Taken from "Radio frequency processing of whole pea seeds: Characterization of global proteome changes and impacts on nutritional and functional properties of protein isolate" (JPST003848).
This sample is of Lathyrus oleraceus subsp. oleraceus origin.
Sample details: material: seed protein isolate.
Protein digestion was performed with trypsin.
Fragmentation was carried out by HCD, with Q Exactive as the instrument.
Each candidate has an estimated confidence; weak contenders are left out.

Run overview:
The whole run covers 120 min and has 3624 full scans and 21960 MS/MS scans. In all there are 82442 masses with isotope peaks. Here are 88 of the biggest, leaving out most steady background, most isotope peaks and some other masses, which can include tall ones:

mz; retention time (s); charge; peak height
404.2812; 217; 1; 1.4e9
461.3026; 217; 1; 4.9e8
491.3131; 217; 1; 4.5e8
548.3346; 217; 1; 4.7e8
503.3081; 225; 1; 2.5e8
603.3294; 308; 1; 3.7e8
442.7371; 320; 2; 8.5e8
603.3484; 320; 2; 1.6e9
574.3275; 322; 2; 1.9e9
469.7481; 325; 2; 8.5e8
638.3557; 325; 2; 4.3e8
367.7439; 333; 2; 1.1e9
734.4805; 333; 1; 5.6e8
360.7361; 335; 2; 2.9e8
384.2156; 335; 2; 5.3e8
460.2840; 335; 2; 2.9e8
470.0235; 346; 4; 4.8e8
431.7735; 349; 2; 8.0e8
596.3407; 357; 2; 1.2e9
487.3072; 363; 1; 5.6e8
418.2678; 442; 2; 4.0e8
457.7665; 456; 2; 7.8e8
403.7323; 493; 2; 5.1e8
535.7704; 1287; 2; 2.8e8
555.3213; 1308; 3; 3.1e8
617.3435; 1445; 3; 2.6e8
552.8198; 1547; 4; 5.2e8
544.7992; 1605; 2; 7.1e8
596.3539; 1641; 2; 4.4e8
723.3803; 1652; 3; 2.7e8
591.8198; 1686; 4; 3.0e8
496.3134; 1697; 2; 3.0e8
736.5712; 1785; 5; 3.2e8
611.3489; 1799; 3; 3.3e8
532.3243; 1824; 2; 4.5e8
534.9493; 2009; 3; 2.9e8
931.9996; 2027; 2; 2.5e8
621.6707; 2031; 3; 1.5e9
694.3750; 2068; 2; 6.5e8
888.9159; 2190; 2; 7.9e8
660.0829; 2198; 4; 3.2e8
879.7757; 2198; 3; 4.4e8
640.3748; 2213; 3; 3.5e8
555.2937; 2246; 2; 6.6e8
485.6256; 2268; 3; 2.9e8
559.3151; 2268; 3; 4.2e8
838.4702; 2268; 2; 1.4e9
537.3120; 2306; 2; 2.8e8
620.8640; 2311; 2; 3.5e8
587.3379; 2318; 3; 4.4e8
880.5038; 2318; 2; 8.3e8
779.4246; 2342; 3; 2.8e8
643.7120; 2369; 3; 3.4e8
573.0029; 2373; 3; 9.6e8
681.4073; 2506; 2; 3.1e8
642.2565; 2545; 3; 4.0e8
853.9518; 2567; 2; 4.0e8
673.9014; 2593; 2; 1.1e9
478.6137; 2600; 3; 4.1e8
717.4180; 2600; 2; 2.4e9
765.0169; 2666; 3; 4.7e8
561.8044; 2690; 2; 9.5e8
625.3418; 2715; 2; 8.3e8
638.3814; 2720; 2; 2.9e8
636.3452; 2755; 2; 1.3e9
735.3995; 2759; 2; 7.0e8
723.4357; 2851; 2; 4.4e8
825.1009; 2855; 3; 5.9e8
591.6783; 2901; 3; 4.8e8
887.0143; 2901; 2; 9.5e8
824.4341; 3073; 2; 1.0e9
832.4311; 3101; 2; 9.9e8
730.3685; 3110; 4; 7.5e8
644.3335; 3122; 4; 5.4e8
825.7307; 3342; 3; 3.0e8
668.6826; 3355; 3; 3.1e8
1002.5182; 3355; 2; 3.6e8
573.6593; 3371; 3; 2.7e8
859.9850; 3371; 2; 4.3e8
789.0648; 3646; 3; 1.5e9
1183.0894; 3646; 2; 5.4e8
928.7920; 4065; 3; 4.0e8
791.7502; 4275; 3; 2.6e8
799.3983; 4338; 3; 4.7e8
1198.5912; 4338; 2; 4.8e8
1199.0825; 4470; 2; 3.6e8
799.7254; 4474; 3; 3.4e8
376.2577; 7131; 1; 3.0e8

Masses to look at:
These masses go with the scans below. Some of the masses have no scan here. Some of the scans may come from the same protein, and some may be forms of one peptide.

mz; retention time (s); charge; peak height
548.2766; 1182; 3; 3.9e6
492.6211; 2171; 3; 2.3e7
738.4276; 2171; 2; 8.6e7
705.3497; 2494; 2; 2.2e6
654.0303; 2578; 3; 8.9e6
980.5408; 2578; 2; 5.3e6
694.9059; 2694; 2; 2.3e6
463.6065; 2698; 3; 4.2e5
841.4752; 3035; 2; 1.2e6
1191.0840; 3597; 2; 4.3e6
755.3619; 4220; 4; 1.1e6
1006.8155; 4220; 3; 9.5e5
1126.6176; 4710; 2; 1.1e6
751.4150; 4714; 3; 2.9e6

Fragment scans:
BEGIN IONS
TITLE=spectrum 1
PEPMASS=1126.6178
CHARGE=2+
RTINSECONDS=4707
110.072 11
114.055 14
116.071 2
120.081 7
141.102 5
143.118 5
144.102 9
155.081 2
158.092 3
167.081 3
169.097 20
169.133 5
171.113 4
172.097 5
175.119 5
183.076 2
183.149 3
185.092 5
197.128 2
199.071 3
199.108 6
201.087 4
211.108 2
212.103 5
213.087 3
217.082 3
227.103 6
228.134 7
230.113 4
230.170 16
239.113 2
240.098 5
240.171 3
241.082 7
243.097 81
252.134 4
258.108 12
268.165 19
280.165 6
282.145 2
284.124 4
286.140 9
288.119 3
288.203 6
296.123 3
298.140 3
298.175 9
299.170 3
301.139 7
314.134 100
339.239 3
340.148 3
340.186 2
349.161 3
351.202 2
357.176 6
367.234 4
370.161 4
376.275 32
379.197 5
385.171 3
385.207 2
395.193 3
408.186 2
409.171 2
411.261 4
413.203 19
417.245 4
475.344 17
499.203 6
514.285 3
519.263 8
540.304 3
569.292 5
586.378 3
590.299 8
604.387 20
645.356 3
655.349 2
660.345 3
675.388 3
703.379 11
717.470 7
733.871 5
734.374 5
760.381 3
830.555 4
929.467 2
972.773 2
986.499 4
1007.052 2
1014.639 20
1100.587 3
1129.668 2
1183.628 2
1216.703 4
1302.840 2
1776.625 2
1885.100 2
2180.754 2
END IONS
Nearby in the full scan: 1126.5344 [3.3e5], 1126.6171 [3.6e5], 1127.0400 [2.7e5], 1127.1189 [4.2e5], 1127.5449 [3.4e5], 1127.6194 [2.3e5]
Best hit: (ac)-AEAVQEPAVVSDPSLIEVK(tmt), 99%
Peak identities: b(1) 114.055; int(PA-CO) 141.102; int(AV-CO) 143.118; int(PS-H2O) 167.081; int(PA) 169.097; int(AV) 171.113; int(EA-H2O) 183.076; int(PS) 185.092; int(EP-CO) 199.108; int(EA) 201.087; int(DP) 213.087; int(EP) 227.103; int(VQ) 228.134; int(QE-CO) 230.113; tag ion 230.170; int(QE-H2O) 240.098; b(2) 243.097; int(QE) 258.108; int(PAV) 268.165; int(PSL-H2O) 280.165; a(3) 286.140; b(3)-H2O 296.123; int(EPA) 298.140; int(PSL) 298.175; int(AVQ) 299.170; b(3) 314.134; int(VQE) 357.176; int(PAVV) 367.234; y(1) 376.275; a(4) 385.207; b(4)-H2O 395.193; int(PSLI) 411.261; b(4) 413.203; y(2) 475.344; int(PSLIE) 540.304; int(PAVVSD) 569.292; y(3)-H2O 586.378; y(3) 604.387; y(4) 717.470; y(5) 830.555; y(7) 1014.639; y(8) 1129.668; y(9) 1216.703

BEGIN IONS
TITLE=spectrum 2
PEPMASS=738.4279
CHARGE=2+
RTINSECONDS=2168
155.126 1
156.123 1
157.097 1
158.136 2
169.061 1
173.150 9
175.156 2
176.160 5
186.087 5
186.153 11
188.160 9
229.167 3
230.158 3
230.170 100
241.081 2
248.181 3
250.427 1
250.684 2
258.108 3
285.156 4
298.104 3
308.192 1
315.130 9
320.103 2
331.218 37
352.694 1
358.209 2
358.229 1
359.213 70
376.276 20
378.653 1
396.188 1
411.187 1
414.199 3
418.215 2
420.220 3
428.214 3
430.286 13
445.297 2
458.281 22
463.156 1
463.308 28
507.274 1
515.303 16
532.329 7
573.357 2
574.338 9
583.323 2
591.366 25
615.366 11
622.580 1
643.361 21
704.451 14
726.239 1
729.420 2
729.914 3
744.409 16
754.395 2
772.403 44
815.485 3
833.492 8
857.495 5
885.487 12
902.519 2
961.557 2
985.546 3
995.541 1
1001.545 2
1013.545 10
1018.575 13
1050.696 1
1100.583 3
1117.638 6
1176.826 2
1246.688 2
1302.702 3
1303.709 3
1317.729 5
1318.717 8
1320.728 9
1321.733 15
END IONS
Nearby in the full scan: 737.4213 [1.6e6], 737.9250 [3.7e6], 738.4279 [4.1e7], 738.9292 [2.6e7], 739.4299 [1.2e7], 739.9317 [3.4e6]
Best hit: (tmt)-EVGQEIQSK(tmt), 99%
Peak identities: int(VG) 157.097; int(GQ) 186.087; tag ion 230.170; int(QE) 258.108; int(VGQ) 285.156; int(GQE) 315.130; a(1) 331.218; b(1) 359.213; y(1) 376.276; int(VGQE) 414.199; int(GQEI) 428.214; a(2) 430.286; y(2)-H2O 445.297; b(2) 458.281; y(2) 463.308; b(3) 515.303; y(3)-H2O 573.357; y(3)-NH3 574.338; y(3) 591.366; a(4) 615.366; b(4) 643.361; y(4) 704.451; parent-H2O 2+ 729.420; parent-NH3 2+ 729.914; a(5) 744.409; b(5)-H2O 754.395; b(5) 772.403; y(5)-H2O 815.485; y(5) 833.492; a(6) 857.495; b(6) 885.487; y(6) 961.557; a(7) 985.546; b(7)-H2O 995.541; y(7)-NH3 1001.545; b(7) 1013.545; y(7) 1018.575; b(8) 1100.583; y(8) 1117.638

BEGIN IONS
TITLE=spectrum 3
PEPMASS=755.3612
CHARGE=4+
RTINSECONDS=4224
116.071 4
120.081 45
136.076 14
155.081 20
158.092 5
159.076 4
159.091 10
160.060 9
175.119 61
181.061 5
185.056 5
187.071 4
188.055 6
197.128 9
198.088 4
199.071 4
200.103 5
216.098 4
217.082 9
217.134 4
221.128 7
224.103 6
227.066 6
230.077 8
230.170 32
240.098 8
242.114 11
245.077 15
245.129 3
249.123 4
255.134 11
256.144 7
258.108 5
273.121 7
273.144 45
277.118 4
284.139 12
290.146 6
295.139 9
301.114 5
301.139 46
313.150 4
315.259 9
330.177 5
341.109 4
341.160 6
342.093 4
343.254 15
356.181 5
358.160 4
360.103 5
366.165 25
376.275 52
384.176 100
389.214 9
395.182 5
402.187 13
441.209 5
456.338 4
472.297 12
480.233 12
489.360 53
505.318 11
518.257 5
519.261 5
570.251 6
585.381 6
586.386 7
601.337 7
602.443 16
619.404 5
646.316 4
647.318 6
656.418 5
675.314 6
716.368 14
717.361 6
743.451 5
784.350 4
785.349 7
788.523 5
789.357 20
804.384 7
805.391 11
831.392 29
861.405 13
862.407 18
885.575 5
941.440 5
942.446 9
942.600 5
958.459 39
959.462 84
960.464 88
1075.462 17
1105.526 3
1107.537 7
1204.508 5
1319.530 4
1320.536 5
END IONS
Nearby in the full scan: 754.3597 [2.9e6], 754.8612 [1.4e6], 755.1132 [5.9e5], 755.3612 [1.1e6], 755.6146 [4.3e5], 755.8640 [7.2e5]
Best hit: (tmt)-IEEDDEDEDEQNDAAQGPWILK(tmt) selected as M+1, 60%; else (tmt)-IEEDDEDEDEQN(deam)DAAQGPWILK(tmt), 25%; else (tmt)-IEEDDEDEDEQNDAAQ(deam)GPWILK(tmt), 5%; else (tmt)-IEEDDEDEDEQ(deam)NDAAQGPWILK(tmt), 5%
A deamidated peptide is hard to tell from a heavier isotope of the unmodified one.
Peak identities, taking the likeliest candidate: imm. W 159.091; tag ion 230.170; a(1) 315.259; b(1) 343.254; y(1) 376.275; b(2) 472.297; y(2) 489.360; b(3) 601.337; y(3) 602.443; b(4) 716.368; y(4) 788.523; b(5) 831.392; y(5) 885.575; y(6) 942.600; b(7) 1075.462; b(8) 1204.508; b(9) 1319.530; b(9) iso1 1320.536

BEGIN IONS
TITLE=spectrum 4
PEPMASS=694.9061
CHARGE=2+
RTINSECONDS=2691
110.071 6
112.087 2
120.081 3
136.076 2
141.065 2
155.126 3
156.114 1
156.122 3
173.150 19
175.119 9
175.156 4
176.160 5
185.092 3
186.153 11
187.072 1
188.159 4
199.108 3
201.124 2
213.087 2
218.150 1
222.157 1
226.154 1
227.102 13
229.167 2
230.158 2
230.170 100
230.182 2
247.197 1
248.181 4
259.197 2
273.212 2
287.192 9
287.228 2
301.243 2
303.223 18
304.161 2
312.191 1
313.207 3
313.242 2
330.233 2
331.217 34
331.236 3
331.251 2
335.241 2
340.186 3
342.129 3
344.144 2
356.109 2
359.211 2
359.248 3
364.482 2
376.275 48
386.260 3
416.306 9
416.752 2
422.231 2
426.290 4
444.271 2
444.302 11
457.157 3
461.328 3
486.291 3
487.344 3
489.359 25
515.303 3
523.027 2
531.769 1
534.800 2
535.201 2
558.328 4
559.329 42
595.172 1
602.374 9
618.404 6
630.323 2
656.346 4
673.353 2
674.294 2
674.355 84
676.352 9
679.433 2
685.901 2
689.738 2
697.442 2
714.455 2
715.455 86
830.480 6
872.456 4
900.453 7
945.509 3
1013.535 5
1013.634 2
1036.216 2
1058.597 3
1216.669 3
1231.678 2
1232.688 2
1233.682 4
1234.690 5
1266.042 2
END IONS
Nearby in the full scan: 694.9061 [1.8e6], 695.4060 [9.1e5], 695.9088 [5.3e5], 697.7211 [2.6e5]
Best hit: (tmt)-TIDDPEIK(tmt), 99%
Peak identities: int(DP-CO) 185.092; int(PE-CO) 199.108; int(DP) 213.087; int(PE) 227.102; tag ion 230.170; a(1) 303.223; b(1) 331.217; int(PEI) 340.186; int(DPE) 342.129; int(IDD) 344.144; y(1)-NH3 359.248; y(1) 376.275; a(2) 416.306; b(2)-H2O 426.290; b(2) 444.302; int(DDPE) 457.157; y(2) 489.359; b(3) 559.329; y(3) 618.404; b(4)-H2O 656.346; b(4) 674.355; parent-H2O 2+ 685.901; y(4)-H2O 697.442; y(4) 715.455; y(5) 830.480; a(6) 872.456; b(6) 900.453; y(6) 945.509; b(7) 1013.535; y(7) 1058.597

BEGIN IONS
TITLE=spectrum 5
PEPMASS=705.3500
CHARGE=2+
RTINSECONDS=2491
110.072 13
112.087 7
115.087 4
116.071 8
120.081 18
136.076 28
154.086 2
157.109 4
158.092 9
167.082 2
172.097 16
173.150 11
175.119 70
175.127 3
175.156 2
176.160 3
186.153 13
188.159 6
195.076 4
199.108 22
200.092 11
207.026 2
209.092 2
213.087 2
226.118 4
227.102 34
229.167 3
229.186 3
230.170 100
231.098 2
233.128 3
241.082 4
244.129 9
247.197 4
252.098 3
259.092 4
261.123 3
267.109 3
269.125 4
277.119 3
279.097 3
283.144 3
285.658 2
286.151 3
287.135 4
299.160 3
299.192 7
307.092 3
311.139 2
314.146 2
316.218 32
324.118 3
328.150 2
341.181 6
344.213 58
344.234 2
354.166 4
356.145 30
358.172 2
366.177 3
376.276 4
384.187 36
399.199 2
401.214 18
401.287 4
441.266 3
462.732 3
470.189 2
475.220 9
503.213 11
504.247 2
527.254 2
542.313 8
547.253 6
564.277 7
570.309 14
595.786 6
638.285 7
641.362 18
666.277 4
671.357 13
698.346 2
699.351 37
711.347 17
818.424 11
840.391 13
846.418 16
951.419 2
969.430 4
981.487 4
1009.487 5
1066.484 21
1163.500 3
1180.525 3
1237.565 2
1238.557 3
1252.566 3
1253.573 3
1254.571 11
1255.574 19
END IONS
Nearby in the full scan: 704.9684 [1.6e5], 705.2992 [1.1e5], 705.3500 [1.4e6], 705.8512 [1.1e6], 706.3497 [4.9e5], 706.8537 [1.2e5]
Best hit: (tmt)-NPEEFYPER, 99%
Peak identities: imm. R-NH3 112.087; imm. F 120.081; imm. Y 136.076; y(1)-H2O 157.109; y(1)-NH3 158.092; y(1) 175.119; int(PE-CO) 199.108; int(PE-H2O) 209.092; int(PE) 227.102; tag ion 230.170; int(EE-CO) 231.098; int(YP-CO) 233.128; int(EE-H2O) 241.082; int(EE) 259.092; int(YP) 261.123; int(EF) 277.119; int(FY-CO) 283.144; y(2)-H2O 286.151; y(2)-NH3 287.135; int(FY) 311.139; a(1) 316.218; b(1) 344.213; int(PEE) 356.145; y(3)-NH3 384.187; y(3) 401.214; b(2) 441.266; int(PEEF) 503.213; a(3) 542.313; y(4)-NH3 547.253; y(4) 564.277; b(3) 570.309; int(PEEFY) 666.277; a(4) 671.357; b(4) 699.351; y(5) 711.347; a(5) 818.424; y(6) 840.391; b(5) 846.418; y(7)-H2O 951.419; y(7) 969.430; a(6) 981.487; b(6) 1009.487; y(8) 1066.484

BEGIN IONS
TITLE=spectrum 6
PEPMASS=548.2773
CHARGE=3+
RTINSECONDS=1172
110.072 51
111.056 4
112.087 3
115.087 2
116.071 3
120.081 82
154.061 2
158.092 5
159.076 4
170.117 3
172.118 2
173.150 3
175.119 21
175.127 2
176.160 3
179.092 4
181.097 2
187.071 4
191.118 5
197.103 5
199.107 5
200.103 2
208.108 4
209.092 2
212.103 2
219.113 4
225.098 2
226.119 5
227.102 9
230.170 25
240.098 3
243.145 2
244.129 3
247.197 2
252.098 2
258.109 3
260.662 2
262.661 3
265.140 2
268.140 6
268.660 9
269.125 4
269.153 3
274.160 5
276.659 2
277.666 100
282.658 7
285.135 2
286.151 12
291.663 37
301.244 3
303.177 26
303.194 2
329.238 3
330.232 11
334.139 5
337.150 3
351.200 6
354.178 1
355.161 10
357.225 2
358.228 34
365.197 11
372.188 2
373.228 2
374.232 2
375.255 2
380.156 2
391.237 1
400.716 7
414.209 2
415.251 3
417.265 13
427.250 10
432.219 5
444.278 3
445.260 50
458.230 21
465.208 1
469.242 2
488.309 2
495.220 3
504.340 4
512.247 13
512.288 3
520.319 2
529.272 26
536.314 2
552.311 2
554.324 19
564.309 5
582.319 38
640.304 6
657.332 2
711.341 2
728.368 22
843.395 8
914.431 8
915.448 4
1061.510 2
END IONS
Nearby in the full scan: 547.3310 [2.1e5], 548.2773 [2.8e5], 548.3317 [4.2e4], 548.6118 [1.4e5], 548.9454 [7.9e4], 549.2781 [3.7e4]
Best hit: unidentified

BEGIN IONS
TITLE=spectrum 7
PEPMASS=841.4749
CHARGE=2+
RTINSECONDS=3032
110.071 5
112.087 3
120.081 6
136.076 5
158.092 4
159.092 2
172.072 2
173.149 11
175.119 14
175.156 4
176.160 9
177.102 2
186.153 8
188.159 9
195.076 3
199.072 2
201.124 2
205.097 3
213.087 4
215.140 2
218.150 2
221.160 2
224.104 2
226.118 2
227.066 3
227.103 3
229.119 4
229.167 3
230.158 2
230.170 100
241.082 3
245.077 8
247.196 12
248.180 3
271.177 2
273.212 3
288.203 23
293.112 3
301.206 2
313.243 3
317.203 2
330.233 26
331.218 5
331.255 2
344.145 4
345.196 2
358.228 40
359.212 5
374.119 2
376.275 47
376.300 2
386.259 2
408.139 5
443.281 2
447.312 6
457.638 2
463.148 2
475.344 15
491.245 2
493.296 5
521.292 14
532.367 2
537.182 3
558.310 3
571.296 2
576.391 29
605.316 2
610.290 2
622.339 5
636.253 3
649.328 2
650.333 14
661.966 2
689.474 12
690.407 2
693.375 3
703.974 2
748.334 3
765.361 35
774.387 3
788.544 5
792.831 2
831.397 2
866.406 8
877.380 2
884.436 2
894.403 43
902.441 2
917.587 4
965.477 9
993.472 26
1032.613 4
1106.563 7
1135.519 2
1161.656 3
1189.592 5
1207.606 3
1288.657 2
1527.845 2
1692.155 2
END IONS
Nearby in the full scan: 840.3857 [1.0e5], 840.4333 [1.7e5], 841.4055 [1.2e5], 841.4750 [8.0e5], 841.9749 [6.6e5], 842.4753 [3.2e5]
Best hit: (tmt)-QYEDEVITVK(tmt), 99%
Peak identities: imm. Y 136.076; int(TV) 201.124; int(IT) 215.140; int(ED-H2O) 227.066; int(EV) 229.119; tag ion 230.170; int(ED) 245.077; int(YE) 293.112; a(1) 330.233; int(DEV) 344.145; b(1) 358.228; int(EDE) 374.119; y(1) 376.275; y(5)-NH3 2+ 386.259; int(YED) 408.139; y(2) 475.344; a(2) 493.296; b(2) 521.292; int(YEDE) 537.182; y(3) 576.391; a(3) 622.339; b(3) 650.333; y(4) 689.474; b(4)-NH3 748.334; b(4) 765.361; y(5) 788.544; a(5) 866.406; b(5)-NH3 877.380; b(5) 894.403; y(6) 917.587; a(6) 965.477; b(6) 993.472; y(7) 1032.613; b(7) 1106.563; y(8) 1161.656; b(8)-H2O 1189.592; b(8) 1207.606; b(9)-H2O 1288.657

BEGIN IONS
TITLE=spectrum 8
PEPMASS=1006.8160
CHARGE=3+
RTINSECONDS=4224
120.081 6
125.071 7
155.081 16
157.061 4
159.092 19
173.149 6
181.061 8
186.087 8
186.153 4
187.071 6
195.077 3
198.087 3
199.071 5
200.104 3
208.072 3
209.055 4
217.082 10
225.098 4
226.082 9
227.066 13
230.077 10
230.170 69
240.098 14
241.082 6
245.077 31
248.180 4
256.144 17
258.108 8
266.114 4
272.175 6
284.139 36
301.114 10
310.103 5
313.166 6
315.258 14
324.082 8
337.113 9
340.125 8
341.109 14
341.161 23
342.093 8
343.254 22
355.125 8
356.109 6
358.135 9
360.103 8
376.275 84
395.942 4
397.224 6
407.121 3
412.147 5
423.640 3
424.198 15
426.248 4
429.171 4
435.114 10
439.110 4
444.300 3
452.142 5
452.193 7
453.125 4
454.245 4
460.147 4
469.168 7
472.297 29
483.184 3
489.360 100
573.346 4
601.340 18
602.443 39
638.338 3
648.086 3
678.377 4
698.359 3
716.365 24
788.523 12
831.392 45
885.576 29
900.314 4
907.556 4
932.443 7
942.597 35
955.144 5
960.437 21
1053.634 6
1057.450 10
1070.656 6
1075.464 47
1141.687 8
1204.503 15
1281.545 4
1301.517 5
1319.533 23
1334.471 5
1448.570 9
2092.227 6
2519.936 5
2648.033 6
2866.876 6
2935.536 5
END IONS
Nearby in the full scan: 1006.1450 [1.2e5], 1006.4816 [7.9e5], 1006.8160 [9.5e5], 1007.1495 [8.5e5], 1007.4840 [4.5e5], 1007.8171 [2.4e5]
Best hit: (tmt)-IEEDDEDEDEQNDAAQGPWILK(tmt) selected as M+1, 98%
Peak identities: int(GP) 155.081; imm. W 159.092; int(QG) 186.087; int(DA) 187.071; int(AQ) 200.104; int(ED-CO) 217.082; int(ED-H2O) 227.066; int(ND) 230.077; tag ion 230.170; int(EQ-H2O) 240.098; int(ED) 245.077; int(PW-CO) 256.144; int(EQ) 258.108; int(PW) 284.139; int(NDA) 301.114; a(1) 315.258; int(GPW) 341.161; int(EDD-H2O) 342.093; b(1) 343.254; int(QND) 358.135; int(EDD) 360.103; y(1) 376.275; int(PWI) 397.224; int(QNDA) 429.171; a(2) 444.300; int(GPWI) 454.245; b(2) 472.297; y(2) 489.360; a(3) 573.346; b(3) 601.340; y(3) 602.443; b(4)-H2O 698.359; b(4) 716.365; y(4) 788.523; b(5) 831.392; y(5) 885.576; a(6) 932.443; y(6) 942.597; b(6) 960.437; y(7)-NH3 1053.634; b(7)-H2O 1057.450; y(7) 1070.656; b(7) 1075.464; y(8) 1141.687; b(8) 1204.503; b(9)-H2O 1301.517; b(9) 1319.533; b(10) 1448.570

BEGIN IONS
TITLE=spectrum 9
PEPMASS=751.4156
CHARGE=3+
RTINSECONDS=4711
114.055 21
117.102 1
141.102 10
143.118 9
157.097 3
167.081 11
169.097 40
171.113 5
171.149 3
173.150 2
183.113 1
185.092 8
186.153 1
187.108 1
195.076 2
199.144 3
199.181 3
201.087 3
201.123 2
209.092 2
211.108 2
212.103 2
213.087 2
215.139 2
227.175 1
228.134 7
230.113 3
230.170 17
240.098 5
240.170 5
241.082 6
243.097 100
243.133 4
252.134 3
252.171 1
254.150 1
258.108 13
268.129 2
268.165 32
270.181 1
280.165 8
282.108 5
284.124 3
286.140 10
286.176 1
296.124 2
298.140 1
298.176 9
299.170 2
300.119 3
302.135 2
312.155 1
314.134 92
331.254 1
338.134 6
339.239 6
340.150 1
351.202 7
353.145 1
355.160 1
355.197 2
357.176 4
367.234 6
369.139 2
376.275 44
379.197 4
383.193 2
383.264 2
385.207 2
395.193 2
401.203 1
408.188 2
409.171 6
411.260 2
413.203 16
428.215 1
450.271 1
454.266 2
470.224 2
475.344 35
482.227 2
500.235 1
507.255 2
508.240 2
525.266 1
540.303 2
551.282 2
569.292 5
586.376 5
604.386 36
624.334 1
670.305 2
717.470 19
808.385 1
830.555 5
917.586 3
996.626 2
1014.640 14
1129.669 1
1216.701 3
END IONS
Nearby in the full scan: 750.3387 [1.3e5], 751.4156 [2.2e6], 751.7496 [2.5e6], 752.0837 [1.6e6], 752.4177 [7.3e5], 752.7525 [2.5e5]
Same neutral mass as scan 1, at another charge and at about the same time. Shared peaks include that scan's y(1), y(2), y(3), y(4), y(5), y(7), y(8) and y(9).
Best hit: (ac)-AEAVQEPAVVSDPSLIEVK(tmt), 99%
Peak identities: b(1) 114.055; int(PA-CO) 141.102; int(AV-CO) 143.118; int(PS-CO) 157.097; int(PS-H2O) 167.081; int(PA) 169.097; int(AV) 171.113; int(VV-CO) 171.149; int(SL-H2O) 183.113; int(PS) 185.092; int(VS) 187.108; int(VV) 199.144; int(LI-CO) 199.181; int(EA) 201.087; int(SL) 201.123; int(DP) 213.087; int(IE-CO) 215.139; int(LI) 227.175; int(VQ) 228.134; int(QE-CO) 230.113; tag ion 230.170; int(QE-H2O) 240.098; b(2) 243.097; int(IE) 243.133; int(QE) 258.108; int(PAV) 268.165; int(AVV) 270.181; int(PSL-H2O) 280.165; int(SDP-H2O) 282.108; int(VSD-H2O) 284.124; a(3) 286.140; int(VVS) 286.176; b(3)-H2O 296.124; int(EPA) 298.140; int(PSL) 298.176; int(AVQ) 299.170; int(SDP) 300.119; int(VSD) 302.135; b(3) 314.134; int(QEP) 355.160; int(VQE) 357.176; int(PAVV) 367.234; y(1) 376.275; a(4) 385.207; b(4)-H2O 395.193; int(VVSD) 401.203; int(PSLI) 411.260; b(4) 413.203; int(EAVQ) 428.215; int(PAVVS) 454.266; y(2) 475.344; int(PSLIE) 540.303; int(PAVVSD) 569.292; y(3)-H2O 586.376; y(3) 604.386; b(6) 670.305; y(4) 717.470; y(5) 830.555; y(6) 917.586; y(7)-H2O 996.626; y(7) 1014.640; y(8) 1129.669; y(9) 1216.701

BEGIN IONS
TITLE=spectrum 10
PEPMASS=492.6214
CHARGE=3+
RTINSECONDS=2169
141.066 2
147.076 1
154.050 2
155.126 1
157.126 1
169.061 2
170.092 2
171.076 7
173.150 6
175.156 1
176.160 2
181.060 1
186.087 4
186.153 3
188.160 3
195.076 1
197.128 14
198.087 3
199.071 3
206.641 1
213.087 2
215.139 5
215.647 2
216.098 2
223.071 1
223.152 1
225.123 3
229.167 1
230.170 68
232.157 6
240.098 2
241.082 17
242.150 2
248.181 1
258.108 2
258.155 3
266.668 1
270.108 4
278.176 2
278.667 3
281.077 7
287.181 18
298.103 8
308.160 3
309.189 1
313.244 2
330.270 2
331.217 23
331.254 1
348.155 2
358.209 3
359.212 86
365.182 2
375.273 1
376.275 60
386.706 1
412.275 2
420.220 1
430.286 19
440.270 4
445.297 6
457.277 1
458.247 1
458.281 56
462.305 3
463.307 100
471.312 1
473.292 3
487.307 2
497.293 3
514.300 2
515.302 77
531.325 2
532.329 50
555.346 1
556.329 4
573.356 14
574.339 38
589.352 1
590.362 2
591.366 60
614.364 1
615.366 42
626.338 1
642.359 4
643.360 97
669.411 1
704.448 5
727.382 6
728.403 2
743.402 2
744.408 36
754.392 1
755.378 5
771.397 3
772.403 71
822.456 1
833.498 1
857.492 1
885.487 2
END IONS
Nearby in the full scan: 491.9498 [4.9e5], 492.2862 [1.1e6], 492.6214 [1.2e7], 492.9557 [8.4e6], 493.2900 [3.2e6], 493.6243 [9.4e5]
Same neutral mass as scan 2, in a different charge state and at about the same time. Recurring here: scan 2's b(4), b(5), b(6), y(1), y(2), y(3), y(4) and y(5).
Best hit: (tmt)-EVGQEIQSK(tmt), 99%
Peak identities: int(GQ) 186.087; int(QS-H2O) 198.087; int(QS) 216.098; y(2)-H2O 2+ 223.152; tag ion 230.170; y(2) 2+ 232.157; int(QE-H2O) 240.098; int(IQ) 242.150; int(QE) 258.108; y(3)-H2O 2+ 287.181; a(1) 331.217; b(1) 359.212; y(1) 376.275; a(2) 430.286; b(2)-H2O 440.270; y(2)-H2O 445.297; b(2) 458.281; y(2) 463.307; a(3) 487.307; b(3)-H2O 497.293; b(3) 515.302; y(3)-H2O 573.356; y(3)-NH3 574.339; y(3) 591.366; a(4) 615.366; b(4)-NH3 626.338; b(4) 643.360; y(4) 704.448; a(5) 744.408; b(5)-H2O 754.392; b(5)-NH3 755.378; b(5) 772.403; y(5) 833.498; a(6) 857.492; b(6) 885.487

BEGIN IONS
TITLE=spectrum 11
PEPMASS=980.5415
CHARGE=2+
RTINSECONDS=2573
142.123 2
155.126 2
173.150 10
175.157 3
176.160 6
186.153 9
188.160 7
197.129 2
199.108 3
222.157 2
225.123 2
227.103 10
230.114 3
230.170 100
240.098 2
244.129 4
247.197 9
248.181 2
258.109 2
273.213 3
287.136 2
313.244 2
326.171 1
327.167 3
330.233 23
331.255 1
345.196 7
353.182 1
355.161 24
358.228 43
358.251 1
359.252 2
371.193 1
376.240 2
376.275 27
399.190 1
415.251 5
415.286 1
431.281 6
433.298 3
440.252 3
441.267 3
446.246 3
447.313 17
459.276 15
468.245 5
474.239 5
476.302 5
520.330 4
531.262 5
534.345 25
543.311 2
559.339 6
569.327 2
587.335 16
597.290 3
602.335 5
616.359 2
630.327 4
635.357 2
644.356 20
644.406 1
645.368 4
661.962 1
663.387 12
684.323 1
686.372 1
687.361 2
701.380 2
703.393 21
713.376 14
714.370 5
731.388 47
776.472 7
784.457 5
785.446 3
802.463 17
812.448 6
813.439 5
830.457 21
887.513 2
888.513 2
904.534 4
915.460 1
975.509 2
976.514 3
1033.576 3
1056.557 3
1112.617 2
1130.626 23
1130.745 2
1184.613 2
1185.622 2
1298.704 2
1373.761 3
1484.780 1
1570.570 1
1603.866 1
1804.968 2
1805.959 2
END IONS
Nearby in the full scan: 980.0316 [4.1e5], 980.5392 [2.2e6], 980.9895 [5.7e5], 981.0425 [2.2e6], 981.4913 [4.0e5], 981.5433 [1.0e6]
Best hit: (tmt)-QTQGSVPEQLESAK(tmt), 99%
Peak identities: int(VP) 197.129; int(PE-CO) 199.108; int(PE) 227.103; int(TQ) 230.114; tag ion 230.170; int(EQ-H2O) 240.098; int(GSV) 244.129; int(EQ) 258.109; int(TQG) 287.136; int(VPE) 326.171; a(1) 330.233; int(EQL-H2O) 353.182; int(PEQ) 355.161; b(1) 358.228; y(1)-NH3 359.252; int(EQL) 371.193; y(1) 376.275; a(2) 431.281; b(2)-H2O 441.267; y(2) 447.313; b(2) 459.276; int(PEQL) 468.245; y(3) 534.345; a(3) 559.339; b(3)-H2O 569.327; b(3) 587.335; int(PEQLE) 597.290; a(4) 616.359; b(4) 644.356; y(4) 663.387; int(PEQLES) 684.323; a(5) 703.393; b(5)-H2O 713.376; b(5) 731.388; y(5) 776.472; a(6) 802.463; b(6)-H2O 812.448; b(6) 830.457; y(6) 904.534; y(7) 1033.576; b(8) 1056.557; y(8)-H2O 1112.617; y(8) 1130.626; b(9) 1184.613; b(9) iso1 1185.622; y(10)-H2O 1298.704; y(12)-NH3 1484.780

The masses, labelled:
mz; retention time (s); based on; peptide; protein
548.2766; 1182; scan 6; unknown; -
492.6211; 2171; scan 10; (tmt)-EVGQEIQSK(tmt); Oleosin (A0A9D4Y0S6)
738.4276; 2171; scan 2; (tmt)-EVGQEIQSK(tmt); Oleosin (A0A9D4Y0S6)
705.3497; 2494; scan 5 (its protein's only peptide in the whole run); (tmt)-NPEEFYPER; Cytochrome P450 (A0A9D4VZN5) (rests on one peptide)
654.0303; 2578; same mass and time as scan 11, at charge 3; (tmt)-QTQGSVPEQLESAK(tmt); Oleosin (A0A9D4Y0S6)
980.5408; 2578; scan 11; (tmt)-QTQGSVPEQLESAK(tmt); Oleosin (A0A9D4Y0S6)
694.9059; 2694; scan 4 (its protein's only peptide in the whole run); (tmt)-TIDDPEIK(tmt); ERBB-3 BINDING PROTEIN 1 (A0A9D5B4S1) (rests on one peptide)
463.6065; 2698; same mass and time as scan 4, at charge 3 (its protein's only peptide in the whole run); (tmt)-TIDDPEIK(tmt); ERBB-3 BINDING PROTEIN 1 (A0A9D5B4S1) (rests on one peptide)
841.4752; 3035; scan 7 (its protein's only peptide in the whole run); (tmt)-QYEDEVITVK(tmt); Mitochondrial glycoprotein (A0A9D4XZC5) (rests on one peptide)
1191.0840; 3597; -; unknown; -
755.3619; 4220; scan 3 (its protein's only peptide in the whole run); (tmt)-IEEDDEDEDEQNDAAQGPWILK(tmt) selected as M+1 (uncertain); Protein cypro4 (A0A9D4VMZ6) (rests on one peptide)
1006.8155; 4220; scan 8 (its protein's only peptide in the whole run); (tmt)-IEEDDEDEDEQNDAAQGPWILK(tmt) selected as M+1; Protein cypro4 (A0A9D4VMZ6) (rests on one peptide)
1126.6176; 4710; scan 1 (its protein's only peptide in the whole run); (ac)-AEAVQEPAVVSDPSLIEVK(tmt); Ribosomal protein S5 (A0A9D4WUB2) (rests on one peptide)
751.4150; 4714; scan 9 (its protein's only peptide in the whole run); (ac)-AEAVQEPAVVSDPSLIEVK(tmt); Ribosomal protein S5 (A0A9D4WUB2) (rests on one peptide)

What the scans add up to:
- Scans 2, 10 and 11: 2 peptides of Oleosin (KIW84_035287, A0A9D4Y0S6). These scans cover residues 145-158 and 181-189 of its 201 residues.